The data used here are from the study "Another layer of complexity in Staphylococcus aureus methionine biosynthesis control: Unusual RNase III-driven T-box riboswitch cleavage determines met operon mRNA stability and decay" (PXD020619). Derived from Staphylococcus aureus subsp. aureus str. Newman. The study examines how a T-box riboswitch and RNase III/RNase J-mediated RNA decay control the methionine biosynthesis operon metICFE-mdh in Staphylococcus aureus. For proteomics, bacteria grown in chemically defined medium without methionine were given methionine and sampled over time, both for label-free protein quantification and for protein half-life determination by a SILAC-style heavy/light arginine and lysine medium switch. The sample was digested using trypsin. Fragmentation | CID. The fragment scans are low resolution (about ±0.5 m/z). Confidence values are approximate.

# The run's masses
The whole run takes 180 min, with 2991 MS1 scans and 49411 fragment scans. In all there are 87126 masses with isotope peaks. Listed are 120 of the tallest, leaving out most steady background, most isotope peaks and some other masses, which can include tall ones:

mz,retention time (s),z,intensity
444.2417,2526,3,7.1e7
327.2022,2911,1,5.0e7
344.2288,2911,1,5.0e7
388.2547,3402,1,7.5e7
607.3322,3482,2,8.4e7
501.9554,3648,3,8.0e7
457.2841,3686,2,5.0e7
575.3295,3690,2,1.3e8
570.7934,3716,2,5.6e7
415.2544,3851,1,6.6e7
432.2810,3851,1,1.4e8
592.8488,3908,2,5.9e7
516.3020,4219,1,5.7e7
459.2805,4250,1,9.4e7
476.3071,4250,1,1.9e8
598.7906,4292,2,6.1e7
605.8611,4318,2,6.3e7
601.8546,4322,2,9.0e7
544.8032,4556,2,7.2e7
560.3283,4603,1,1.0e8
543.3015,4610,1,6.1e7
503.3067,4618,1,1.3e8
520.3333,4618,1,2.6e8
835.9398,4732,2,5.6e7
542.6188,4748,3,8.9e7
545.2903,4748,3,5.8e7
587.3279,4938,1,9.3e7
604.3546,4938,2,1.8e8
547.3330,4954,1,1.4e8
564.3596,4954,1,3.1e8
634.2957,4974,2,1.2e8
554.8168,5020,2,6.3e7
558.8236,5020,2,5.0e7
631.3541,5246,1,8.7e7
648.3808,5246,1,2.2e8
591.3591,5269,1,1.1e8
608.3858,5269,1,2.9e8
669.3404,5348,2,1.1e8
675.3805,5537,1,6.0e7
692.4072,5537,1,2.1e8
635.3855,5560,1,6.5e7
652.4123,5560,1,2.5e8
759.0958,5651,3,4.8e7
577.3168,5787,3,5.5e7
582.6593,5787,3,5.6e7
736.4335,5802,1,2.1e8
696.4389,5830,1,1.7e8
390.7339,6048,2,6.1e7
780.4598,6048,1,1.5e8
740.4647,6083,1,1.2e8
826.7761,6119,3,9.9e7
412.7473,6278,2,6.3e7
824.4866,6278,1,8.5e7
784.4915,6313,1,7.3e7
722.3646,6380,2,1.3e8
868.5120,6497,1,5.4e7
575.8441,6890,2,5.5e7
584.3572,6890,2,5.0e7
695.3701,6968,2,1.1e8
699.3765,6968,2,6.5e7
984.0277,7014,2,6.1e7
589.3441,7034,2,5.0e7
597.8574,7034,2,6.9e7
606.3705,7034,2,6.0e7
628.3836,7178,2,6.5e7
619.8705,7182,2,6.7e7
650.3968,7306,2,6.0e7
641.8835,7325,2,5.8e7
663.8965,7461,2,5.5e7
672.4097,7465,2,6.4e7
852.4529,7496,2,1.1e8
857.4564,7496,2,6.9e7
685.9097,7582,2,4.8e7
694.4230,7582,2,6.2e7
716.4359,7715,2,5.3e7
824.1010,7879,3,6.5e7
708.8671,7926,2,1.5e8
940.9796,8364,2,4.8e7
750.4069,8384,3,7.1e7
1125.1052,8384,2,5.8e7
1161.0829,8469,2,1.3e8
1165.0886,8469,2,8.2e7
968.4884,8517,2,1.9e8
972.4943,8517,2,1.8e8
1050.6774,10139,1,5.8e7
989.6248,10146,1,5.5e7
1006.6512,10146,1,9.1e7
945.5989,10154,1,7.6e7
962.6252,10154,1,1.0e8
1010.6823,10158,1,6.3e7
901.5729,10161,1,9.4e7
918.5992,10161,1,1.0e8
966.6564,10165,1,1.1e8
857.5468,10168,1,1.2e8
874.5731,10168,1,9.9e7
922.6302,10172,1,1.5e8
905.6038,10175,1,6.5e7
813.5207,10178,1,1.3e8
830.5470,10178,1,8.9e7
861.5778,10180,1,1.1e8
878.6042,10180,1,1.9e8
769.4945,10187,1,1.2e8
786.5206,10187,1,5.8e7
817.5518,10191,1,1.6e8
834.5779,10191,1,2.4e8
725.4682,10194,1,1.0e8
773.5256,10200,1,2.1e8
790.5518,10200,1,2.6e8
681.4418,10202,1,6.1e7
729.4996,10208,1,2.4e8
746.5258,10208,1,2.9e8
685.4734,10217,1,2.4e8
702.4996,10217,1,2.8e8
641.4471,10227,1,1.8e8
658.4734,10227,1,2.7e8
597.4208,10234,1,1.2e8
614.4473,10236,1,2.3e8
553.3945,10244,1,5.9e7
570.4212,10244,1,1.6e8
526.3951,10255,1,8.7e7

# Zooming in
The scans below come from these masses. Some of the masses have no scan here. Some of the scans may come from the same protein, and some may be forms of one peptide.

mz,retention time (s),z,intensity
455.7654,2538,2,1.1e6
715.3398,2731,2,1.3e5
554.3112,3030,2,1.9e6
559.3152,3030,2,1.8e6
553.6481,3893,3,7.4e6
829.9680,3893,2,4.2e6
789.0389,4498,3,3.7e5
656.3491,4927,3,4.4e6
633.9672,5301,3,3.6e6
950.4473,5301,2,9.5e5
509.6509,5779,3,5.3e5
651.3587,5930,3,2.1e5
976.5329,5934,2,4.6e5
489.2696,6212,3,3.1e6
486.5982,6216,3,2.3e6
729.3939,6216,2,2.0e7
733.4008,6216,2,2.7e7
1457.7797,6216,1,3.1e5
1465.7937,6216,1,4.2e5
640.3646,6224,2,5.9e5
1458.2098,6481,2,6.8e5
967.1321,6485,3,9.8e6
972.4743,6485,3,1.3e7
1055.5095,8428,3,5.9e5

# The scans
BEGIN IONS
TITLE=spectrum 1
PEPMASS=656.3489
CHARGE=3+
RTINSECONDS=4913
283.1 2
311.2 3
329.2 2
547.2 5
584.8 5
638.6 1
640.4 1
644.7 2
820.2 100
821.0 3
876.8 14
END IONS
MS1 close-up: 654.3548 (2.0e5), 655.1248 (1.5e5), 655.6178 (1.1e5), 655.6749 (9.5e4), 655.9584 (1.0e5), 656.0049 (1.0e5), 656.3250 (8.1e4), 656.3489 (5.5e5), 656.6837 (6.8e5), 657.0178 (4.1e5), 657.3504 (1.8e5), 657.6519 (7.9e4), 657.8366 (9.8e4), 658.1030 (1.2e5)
Top candidate: NTIPFDQEK(+8)PFVTSGIR(+10), 60%; alternatively another sequence or form, 40%
Interpreted peaks:
mz,ion
820.2,y14²⁺
547.2,y14³⁺
876.8,y15²⁺
584.8,y15³⁺
329.2,b3
311.2,b3-H2O

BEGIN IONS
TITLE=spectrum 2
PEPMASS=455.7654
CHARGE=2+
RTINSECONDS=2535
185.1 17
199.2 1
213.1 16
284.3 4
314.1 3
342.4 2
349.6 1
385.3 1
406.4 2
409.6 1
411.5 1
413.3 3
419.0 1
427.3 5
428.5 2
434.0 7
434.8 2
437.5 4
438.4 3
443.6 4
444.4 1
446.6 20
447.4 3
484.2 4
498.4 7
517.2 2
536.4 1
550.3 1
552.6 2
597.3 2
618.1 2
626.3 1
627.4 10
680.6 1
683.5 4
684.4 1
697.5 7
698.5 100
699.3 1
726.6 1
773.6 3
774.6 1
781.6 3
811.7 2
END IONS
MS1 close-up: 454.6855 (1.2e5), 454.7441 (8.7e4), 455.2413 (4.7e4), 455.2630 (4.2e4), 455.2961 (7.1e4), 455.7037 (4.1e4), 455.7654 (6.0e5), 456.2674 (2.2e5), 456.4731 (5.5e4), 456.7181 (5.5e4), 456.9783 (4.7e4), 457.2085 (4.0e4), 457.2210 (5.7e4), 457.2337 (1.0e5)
Top candidate: VIAEAIER(+10), 99%
Interpreted peaks:
mz,ion
314.1,y2
427.3,y3
498.4,y4
627.4,y5
698.5,y6
811.7,y7
213.1,b2
284.3,b3
413.3,b4
484.2,b5
597.3,b6
185.1,y1 or a2
446.6,precursor-H2O²⁺
428.5,y3 iso1
699.3,y6 iso1

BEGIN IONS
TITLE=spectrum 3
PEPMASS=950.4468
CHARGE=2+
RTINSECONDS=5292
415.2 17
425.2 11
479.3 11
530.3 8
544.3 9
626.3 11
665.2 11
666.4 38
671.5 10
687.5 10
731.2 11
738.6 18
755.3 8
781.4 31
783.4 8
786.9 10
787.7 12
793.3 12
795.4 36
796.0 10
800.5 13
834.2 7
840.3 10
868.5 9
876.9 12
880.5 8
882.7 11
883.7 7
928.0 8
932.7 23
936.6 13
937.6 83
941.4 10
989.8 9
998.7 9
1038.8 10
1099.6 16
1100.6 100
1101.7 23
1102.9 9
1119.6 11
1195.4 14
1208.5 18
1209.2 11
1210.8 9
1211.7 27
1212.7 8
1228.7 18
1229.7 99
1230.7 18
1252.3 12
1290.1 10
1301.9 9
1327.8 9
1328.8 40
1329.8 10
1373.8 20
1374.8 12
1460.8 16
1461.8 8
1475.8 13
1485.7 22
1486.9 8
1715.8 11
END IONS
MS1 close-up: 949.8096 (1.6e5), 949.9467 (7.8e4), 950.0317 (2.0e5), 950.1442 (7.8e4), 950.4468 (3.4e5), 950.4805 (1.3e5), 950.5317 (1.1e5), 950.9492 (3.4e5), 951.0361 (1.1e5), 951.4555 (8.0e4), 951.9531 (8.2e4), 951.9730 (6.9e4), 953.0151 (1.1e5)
Top candidate: FYNFVEYGVDK(+8)DTER(+10), 99%
Interpreted peaks:
mz,ion
415.2,y3
530.3,y4
666.4,y5
781.4,y6
880.5,y7
937.6,y8
1100.6,y9
1229.7,y10
1328.8,y11
665.2,y11²⁺
1475.8,y12
738.6,y12²⁺
795.4,y13²⁺
876.9,y14²⁺
425.2,b3
671.5,b5
800.5,b6
1119.6,b9
1485.7,b12
1715.8,b14
1211.7,y10-H2O
783.4,b6-NH3
544.3,a4
941.4,precursor-H2O²⁺
1101.7,y9 iso1
1212.7,y10-H2O iso1
1230.7,y10 iso1
1329.8,y11 iso1
1486.9,b12 iso1

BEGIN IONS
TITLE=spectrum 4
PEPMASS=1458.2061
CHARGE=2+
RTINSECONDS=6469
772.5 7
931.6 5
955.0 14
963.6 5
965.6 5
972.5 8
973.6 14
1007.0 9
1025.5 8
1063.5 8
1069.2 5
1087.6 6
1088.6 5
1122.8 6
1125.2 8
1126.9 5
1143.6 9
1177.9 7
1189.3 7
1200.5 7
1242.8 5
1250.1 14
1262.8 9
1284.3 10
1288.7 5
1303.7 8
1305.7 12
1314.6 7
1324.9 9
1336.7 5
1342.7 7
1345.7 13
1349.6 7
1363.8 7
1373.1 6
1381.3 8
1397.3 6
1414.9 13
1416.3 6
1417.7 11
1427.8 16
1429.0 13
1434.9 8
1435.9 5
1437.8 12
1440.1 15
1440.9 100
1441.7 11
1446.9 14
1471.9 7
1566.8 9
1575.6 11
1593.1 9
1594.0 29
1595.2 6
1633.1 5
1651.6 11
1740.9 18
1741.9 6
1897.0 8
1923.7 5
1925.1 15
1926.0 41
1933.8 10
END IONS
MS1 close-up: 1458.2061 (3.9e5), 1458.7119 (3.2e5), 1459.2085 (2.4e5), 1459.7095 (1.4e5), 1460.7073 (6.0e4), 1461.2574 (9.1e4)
Top candidate: QPTPDK(+8)AEDNAFFPSPYSLSQYTAPK(+8), 90%
Interpreted peaks:
mz,ion
1262.8,y11
1349.6,y12
1446.9,y13
1594.0,y14
1740.9,y15
1926.0,y17
963.6,y17²⁺
1189.3,y21²⁺
1345.7,y24²⁺
1566.8,b14
1336.7,y24-H2O²⁺
972.5,b9-H2O
973.6,b9-NH3
1087.6,b10-NH3
1305.7,b12-NH3
1897.0,b17-NH3
1595.2,y14 iso1
1741.9,y15 iso1

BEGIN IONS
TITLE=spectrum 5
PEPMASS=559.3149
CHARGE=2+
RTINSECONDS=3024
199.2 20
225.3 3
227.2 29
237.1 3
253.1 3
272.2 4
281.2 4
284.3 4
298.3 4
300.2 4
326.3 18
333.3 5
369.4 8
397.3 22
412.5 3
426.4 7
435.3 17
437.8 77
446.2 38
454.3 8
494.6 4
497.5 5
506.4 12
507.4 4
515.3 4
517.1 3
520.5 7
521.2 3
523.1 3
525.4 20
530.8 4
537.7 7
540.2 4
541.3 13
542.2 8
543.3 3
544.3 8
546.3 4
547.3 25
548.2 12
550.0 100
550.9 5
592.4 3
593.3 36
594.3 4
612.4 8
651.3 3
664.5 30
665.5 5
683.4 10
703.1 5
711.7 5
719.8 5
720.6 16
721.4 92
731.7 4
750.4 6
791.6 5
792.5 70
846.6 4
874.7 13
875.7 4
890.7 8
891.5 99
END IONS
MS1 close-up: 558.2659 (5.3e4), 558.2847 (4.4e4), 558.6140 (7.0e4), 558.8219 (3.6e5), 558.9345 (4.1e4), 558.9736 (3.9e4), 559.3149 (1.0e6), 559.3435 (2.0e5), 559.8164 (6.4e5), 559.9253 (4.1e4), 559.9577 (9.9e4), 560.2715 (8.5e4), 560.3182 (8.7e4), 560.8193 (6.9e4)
Top candidate: LIVAGASAYSR(+10), 99%
Interpreted peaks:
mz,ion
272.2,y2
435.3,y3
506.4,y4
593.3,y5
664.5,y6
721.4,y7
792.5,y8
891.5,y9
446.2,y9²⁺
227.2,b2
326.3,b3
397.3,b4
454.3,b5
525.4,b6
612.4,b7
683.4,b8
846.6,b9
199.2,a2
298.3,a3
369.4,a4
497.5,a6
550.0,precursor-H2O²⁺

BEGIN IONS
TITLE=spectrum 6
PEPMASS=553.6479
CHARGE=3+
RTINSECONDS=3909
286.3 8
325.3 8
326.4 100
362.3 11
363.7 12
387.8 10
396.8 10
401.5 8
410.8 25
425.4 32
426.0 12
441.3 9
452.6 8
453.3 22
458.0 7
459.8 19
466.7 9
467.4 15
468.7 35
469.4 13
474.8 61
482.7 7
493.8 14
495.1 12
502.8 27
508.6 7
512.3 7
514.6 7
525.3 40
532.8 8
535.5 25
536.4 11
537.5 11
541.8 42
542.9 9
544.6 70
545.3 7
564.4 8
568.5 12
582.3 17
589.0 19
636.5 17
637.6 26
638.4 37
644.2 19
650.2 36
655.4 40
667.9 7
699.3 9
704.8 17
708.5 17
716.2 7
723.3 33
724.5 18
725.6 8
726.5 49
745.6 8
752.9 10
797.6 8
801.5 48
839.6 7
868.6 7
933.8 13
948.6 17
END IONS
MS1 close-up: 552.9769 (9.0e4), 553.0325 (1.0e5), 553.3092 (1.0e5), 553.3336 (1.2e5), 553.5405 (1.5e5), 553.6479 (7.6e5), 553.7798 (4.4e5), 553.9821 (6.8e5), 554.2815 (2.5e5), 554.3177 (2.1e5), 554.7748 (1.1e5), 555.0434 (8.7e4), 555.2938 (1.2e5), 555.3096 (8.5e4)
Top candidate: K(+8)LLTGDSPLASNELGK(+8), 99%
Interpreted peaks:
mz,ion
325.3,y3
568.5,y5
655.4,y6
726.5,y7
839.6,y8
468.7,y9²⁺
512.3,y10²⁺
636.5,b6
723.3,b7
362.3,b7²⁺
410.8,b8²⁺
933.8,b9
467.4,b9²⁺
502.8,b10²⁺
667.9,b13²⁺
708.5,y7-H2O
752.9,b15²⁺ or y15-H2O²⁺

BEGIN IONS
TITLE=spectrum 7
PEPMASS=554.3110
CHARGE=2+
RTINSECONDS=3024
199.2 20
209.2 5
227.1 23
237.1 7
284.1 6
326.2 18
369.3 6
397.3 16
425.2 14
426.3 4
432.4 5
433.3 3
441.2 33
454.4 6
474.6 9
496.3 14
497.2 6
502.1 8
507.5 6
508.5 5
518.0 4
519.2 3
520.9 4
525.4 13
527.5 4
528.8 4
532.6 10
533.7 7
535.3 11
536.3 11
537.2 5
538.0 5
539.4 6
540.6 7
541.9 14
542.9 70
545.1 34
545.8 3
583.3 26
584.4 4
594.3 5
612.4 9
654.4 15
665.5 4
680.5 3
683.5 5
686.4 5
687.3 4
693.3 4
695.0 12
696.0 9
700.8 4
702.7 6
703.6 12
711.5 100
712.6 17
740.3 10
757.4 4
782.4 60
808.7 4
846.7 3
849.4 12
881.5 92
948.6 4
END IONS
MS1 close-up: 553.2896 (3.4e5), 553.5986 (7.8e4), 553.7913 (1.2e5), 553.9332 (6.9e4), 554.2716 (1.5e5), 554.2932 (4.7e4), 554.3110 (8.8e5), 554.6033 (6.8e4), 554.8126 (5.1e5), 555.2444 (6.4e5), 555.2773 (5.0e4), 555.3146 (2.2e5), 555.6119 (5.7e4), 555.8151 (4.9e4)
Relative to scan 5, this peptide measures about 10.01 Da lighter. Recurring here: that scan's b2, b3, b4, b5, b6, b7 and b8. Moved by the same mass: that scan's y3 to 425.2, y4 to 496.3, y5 to 583.3, y6 to 654.4, y7 to 711.5.
Top candidate: LIVAGASAYSR, 99%
Interpreted peaks:
mz,ion
425.2,y3
496.3,y4
583.3,y5
654.4,y6
711.5,y7
782.4,y8
881.5,y9
441.2,y9²⁺
227.1,b2
326.2,b3
397.3,b4
454.4,b5
525.4,b6
612.4,b7
683.5,b8
693.3,y7-H2O
209.2,b2-H2O
594.3,b7-H2O
665.5,b8-H2O
199.2,a2
369.3,a4
545.1,precursor-H2O²⁺
497.2,y4 iso1
712.6,y7 iso1

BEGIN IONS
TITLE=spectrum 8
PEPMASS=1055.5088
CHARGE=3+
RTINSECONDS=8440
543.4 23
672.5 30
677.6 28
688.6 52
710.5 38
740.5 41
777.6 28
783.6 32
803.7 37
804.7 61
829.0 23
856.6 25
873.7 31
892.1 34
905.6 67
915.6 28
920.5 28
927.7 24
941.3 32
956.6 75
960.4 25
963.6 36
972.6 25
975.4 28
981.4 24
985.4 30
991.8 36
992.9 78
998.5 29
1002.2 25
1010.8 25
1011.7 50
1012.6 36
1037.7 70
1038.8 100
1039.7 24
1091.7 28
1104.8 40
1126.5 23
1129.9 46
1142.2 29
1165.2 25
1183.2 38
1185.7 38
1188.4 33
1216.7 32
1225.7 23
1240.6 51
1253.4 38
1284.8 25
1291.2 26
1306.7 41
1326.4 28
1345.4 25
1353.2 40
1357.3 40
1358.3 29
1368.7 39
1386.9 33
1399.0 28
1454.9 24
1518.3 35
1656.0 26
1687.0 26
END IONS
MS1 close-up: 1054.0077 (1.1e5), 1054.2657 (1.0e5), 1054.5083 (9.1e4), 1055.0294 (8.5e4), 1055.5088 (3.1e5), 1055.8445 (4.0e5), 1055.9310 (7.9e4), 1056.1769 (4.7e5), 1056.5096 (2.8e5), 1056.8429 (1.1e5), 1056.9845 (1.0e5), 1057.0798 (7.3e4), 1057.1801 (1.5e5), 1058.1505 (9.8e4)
Top candidate: SPLEGYSVC(cam)VFPDSLDEGANIEIGYLPGR(+10), 40%; alternatively another sequence or form, 60%
Interpreted peaks:
mz,ion
672.5,y6
1399.0,y13
963.6,y18²⁺
1357.3,b25²⁺
975.4,b9-H2O

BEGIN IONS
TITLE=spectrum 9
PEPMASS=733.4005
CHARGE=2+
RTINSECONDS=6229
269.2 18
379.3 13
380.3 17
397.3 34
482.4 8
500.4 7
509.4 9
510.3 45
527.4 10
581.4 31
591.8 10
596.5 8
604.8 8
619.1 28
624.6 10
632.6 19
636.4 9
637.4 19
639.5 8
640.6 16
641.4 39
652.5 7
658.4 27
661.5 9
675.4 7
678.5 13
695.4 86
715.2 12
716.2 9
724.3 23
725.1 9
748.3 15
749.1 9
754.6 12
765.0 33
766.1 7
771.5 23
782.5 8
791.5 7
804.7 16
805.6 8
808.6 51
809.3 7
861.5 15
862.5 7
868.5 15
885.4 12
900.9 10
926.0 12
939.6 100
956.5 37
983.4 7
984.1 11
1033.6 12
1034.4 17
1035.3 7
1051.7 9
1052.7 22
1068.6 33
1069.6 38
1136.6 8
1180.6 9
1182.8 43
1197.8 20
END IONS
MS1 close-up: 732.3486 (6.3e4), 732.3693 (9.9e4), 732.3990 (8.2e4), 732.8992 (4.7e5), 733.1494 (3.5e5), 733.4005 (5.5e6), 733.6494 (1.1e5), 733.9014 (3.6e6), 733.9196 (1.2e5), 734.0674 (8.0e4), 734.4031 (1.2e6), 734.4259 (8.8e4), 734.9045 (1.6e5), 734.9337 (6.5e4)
Top candidate: LAVNEMLNAIQNK(+8), 99%
Interpreted peaks:
mz,ion
269.2,y2
397.3,y3
510.3,y4
581.4,y5
695.4,y6
808.6,y7
939.6,y8
1068.6,y9
1182.8,y10
591.8,y10²⁺
641.4,y11²⁺
527.4,b5
658.4,b6
771.5,b7
885.4,b8
956.5,b9
1069.6,b10
1197.8,b11
379.3,y3-H2O
678.5,y6-NH3
791.5,y7-NH3
509.4,b5-H2O
754.6,b7-NH3
868.5,b8-NH3
1052.7,b10-NH3
1180.6,b11-NH3
380.3,b4-H2O or y3-NH3
1051.7,b10-H2O or y9-NH3
724.3,precursor-H2O²⁺

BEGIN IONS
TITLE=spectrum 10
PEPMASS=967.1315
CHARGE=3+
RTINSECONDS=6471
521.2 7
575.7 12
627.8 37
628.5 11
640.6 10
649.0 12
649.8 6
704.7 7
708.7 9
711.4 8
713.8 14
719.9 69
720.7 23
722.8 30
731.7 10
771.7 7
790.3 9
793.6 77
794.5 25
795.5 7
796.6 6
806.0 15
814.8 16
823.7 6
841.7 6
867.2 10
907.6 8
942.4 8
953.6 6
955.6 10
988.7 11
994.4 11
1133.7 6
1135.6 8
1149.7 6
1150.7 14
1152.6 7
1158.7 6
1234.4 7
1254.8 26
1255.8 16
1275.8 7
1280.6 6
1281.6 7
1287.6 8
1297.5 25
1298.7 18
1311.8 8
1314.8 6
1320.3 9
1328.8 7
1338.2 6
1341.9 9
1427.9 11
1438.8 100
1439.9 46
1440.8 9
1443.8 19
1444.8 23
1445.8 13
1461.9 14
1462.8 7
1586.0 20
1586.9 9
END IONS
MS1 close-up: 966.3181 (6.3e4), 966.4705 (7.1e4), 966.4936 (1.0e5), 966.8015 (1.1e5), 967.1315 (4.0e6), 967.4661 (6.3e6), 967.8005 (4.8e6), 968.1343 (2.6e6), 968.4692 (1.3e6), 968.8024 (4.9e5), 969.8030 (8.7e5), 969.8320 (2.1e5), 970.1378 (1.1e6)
Top candidate: QPTPDKAEDNAFFPSPYSLSQYTAPK, 90%
Interpreted peaks:
mz,ion
907.6,y8
994.4,y9
1254.8,y11
627.8,y11²⁺
1341.9,y12
1438.8,y13
719.9,y13²⁺
1586.0,y14
793.6,y14²⁺
867.2,y15²⁺
1287.6,y23²⁺
1314.8,b12
1461.9,b13
731.7,b13²⁺
823.7,b15²⁺
953.6,b17²⁺
521.2,b5-H2O
1149.7,b11-H2O
1150.7,b11-NH3
1443.8,b13-H2O
722.8,b13-H2O²⁺
814.8,b15-H2O²⁺
1255.8,y11 iso1
1439.9,y13 iso1
1462.8,b13 iso1
1586.9,y14 iso1

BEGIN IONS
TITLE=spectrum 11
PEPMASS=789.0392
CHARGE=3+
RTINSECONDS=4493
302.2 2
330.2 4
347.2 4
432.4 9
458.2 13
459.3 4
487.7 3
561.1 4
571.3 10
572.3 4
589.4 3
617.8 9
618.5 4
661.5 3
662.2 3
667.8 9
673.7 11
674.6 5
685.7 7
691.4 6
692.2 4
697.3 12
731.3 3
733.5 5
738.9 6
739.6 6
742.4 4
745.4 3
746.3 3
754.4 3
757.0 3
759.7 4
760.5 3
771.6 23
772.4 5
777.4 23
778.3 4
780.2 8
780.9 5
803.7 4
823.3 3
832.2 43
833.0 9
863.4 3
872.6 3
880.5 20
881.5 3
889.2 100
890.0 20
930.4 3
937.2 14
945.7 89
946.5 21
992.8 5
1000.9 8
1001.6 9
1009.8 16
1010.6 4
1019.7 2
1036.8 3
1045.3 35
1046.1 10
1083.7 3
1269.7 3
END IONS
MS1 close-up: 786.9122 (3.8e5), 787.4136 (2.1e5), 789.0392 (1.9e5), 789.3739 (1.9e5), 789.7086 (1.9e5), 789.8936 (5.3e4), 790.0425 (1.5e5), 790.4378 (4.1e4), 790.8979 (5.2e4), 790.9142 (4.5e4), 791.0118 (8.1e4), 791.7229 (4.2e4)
Top candidate: EFAQLNGEEINEQPSNFKDR, 99%
Interpreted peaks:
mz,ion
863.4,y7
432.4,y7²⁺
617.8,y10²⁺
738.9,y12²⁺
832.2,y14²⁺
945.7,y16²⁺
1009.8,y17²⁺
673.7,y17³⁺
1045.3,y18²⁺
697.3,y18³⁺
589.4,b5
330.2,b3-H2O
458.2,b4-H2O
571.3,b5-H2O
742.4,b7-H2O
889.2,y15²⁺ or b8
1000.9,y17-NH3²⁺ or y17-H2O²⁺

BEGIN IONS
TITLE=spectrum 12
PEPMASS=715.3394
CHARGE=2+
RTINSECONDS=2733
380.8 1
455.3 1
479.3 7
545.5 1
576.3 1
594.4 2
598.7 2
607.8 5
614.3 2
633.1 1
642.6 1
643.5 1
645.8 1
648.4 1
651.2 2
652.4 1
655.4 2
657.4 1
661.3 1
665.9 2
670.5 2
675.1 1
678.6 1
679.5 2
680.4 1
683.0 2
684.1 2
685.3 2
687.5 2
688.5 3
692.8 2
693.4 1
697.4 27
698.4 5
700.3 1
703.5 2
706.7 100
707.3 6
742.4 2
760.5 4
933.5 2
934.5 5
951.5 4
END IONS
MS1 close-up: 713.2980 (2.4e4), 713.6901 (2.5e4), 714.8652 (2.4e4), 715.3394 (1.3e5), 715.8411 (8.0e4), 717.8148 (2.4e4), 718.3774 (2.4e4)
Top candidate: QSPGQGDR(+10)DFFR(+10), 75%; alternatively another sequence or form, 25%
Interpreted peaks:
mz,ion
479.3,y3
760.5,y5
607.8,y10²⁺
951.5,b9
934.5,b9-NH3
706.7,precursor-H2O²⁺

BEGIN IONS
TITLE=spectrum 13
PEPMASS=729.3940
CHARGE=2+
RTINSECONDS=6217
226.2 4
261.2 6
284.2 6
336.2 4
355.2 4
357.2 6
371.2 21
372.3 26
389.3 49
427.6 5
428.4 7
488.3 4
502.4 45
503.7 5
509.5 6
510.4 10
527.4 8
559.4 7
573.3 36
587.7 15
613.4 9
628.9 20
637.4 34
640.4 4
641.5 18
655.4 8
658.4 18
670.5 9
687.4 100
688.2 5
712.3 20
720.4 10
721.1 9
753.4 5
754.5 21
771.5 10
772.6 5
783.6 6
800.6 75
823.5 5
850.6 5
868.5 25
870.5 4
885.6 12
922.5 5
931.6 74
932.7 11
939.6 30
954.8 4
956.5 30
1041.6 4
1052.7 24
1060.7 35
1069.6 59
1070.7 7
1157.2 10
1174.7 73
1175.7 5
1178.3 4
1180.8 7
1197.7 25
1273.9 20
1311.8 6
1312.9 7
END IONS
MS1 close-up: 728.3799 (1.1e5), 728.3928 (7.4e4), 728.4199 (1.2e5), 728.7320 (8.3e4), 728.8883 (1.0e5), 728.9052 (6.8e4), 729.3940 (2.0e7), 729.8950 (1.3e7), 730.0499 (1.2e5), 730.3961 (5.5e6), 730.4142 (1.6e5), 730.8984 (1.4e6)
Compared with scan 9, the neutral mass is about 8.01 Da lighter. Recurring here: that scan's b5, b6, b7, b8, b9, b10 and b11. Moved by the same mass: that scan's y2 to 261.2, y3 to 389.3, y4 to 502.4, y5 to 573.3, y6 to 687.4.
Top candidate: LAVNEMLNAIQNK, 99%
Interpreted peaks:
mz,ion
261.2,y2
389.3,y3
502.4,y4
573.3,y5
687.4,y6
800.6,y7
931.6,y8
1060.7,y9
1174.7,y10
587.7,y10²⁺
1273.9,y11
637.4,y11²⁺
284.2,b3
527.4,b5
658.4,b6
771.5,b7
885.6,b8
956.5,b9
1069.6,b10
1197.7,b11
1311.8,b12
371.2,y3-H2O
372.3,y3-NH3
670.5,y6-NH3
783.6,y7-NH3
510.4,b5-NH3
640.4,b6-H2O
753.4,b7-H2O
754.5,b7-NH3
868.5,b8-NH3
939.6,b9-NH3
1052.7,b10-NH3
1180.8,b11-NH3
1041.6,a10
720.4,precursor-H2O²⁺
772.6,b7 iso1
932.7,y8 iso1
1070.7,b10 iso1
1175.7,y10 iso1

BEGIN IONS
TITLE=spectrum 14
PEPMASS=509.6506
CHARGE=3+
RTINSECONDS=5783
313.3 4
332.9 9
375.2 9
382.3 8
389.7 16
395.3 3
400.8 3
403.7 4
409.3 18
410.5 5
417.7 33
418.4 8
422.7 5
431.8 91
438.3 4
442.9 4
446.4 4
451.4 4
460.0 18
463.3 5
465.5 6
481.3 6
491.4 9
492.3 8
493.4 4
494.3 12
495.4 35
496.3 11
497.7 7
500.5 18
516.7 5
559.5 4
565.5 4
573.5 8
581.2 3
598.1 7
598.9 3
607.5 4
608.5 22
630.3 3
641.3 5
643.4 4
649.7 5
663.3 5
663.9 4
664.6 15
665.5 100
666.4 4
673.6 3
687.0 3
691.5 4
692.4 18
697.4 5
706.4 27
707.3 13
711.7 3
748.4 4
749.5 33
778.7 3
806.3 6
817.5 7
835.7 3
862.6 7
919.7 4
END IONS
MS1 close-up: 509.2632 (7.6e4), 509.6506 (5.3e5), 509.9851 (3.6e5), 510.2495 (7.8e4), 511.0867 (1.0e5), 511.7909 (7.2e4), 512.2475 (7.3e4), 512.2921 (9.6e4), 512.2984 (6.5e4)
Top candidate: IDR(+10)PSIGIGLINLK(+8), 99%
Interpreted peaks:
mz,ion
382.3,y3
495.4,y4
608.5,y5
665.5,y6
778.7,y7
389.7,y7²⁺
418.4,y8²⁺
395.3,b3
692.4,b6
749.5,b7
375.2,b7²⁺
862.6,b8
431.8,b8²⁺
919.7,b9
573.5,b11²⁺
687.0,b13²⁺
496.3,y4 iso1
666.4,y6 iso1

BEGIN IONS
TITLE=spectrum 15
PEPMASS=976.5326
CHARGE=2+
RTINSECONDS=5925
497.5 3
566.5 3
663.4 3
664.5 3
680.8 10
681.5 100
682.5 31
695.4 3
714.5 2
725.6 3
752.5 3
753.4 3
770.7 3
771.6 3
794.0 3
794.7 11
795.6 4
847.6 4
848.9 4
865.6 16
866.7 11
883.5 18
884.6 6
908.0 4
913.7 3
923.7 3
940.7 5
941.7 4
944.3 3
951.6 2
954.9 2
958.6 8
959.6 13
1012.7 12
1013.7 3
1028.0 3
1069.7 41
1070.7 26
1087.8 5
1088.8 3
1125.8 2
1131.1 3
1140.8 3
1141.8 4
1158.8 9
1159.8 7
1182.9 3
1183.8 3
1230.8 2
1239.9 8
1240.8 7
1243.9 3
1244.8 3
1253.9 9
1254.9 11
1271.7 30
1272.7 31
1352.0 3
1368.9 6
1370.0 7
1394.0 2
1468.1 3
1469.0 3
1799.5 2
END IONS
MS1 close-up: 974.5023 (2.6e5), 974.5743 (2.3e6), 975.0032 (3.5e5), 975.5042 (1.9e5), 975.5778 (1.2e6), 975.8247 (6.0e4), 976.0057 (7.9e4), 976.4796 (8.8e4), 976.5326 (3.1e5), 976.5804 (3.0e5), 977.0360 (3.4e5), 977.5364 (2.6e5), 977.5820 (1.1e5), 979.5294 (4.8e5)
Top candidate: IAATQVEGIGFAIPSNEVK(+8), 99%
Interpreted peaks:
mz,ion
497.5,y4
681.5,y6
794.7,y7
865.6,y8
1012.7,y9
1069.7,y10
1182.9,y11
1239.9,y12
770.7,b8
883.5,b9
940.7,b10
1087.8,b11
1158.8,b12
1271.7,b13
663.4,y6-H2O
664.5,y6-NH3
847.6,y8-H2O
695.4,b7-H2O
752.5,b8-H2O
753.4,b8-NH3
923.7,b10-NH3
1140.8,b12-H2O
1141.8,b12-NH3
1253.9,b13-H2O
1254.9,b13-NH3
1243.9,a13
682.5,y6 iso1
795.6,y7 iso1
866.7,y8 iso1
1013.7,y9 iso1
1070.7,y10 iso1
1088.8,b11 iso1
1159.8,b12 iso1
1183.8,y11 iso1
1240.8,y12 iso1

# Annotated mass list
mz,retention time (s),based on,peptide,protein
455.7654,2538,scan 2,VIAEAIER(+10),glyA
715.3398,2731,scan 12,QSPGQGDR(+10)DFFR(+10) (uncertain),"Serine protease HtrA-like (A0A0H3K902), if the peptide is right"
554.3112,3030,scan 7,LIVAGASAYSR,glyA
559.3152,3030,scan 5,LIVAGASAYSR(+10),glyA
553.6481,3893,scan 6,K(+8)LLTGDSPLASNELGK(+8),hchA
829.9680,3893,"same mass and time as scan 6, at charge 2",K(+8)LLTGDSPLASNELGK(+8),hchA
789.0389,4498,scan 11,EFAQLNGEEINEQPSNFKDR,dnaJ
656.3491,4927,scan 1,NTIPFDQEK(+8)PFVTSGIR(+10) (uncertain),"glyA, if the peptide is right"
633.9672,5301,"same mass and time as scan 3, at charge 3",FYNFVEYGVDK(+8)DTER(+10),glyA
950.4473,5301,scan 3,FYNFVEYGVDK(+8)DTER(+10),glyA
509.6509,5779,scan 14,IDR(+10)PSIGIGLINLK(+8),Serine protease HtrA-like (A0A0H3K902)
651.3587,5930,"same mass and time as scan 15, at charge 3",IAATQVEGIGFAIPSNEVK(+8),Serine protease HtrA-like (A0A0H3K902)
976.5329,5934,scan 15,IAATQVEGIGFAIPSNEVK(+8),Serine protease HtrA-like (A0A0H3K902)
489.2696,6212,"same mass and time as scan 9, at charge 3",LAVNEMLNAIQNK(+8),hchA
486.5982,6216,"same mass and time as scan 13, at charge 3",LAVNEMLNAIQNK,hchA
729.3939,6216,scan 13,LAVNEMLNAIQNK,hchA
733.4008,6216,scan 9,LAVNEMLNAIQNK(+8),hchA
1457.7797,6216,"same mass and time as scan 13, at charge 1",LAVNEMLNAIQNK,hchA
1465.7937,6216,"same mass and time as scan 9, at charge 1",LAVNEMLNAIQNK(+8),hchA
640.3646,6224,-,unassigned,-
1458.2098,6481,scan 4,QPTPDK(+8)AEDNAFFPSPYSLSQYTAPK(+8),hchA
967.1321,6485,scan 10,QPTPDKAEDNAFFPSPYSLSQYTAPK,hchA
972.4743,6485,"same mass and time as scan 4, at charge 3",QPTPDK(+8)AEDNAFFPSPYSLSQYTAPK(+8),hchA
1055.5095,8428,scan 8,SPLEGYSVC(cam)VFPDSLDEGANIEIGYLPGR(+10) (only a guess),"hchA, if the peptide is right"

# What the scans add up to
- Scans 2, 3, 5 and 7: 3 peptides of Serine hydroxymethyltransferase (glyA, A6QIV7). These scans cover residues 10-17, 135-149 and 166-176 of its 412 residues. Scan 1 may belong here too.
- Scans 4, 6, 9, 10 and 13: 3 peptides of Protein/nucleic acid deglycase HchA (hchA, A6QEK3). These scans cover residues 11-36 and 264-292 of its 292 residues. Scan 8 may belong here too.
- Scans 14 and 15: 2 peptides of Serine protease HtrA-like (NWMN_1621, A0A0H3K902). These scans cover residues 274-292 and 304-317 of its 424 residues. Scan 12 may belong here too.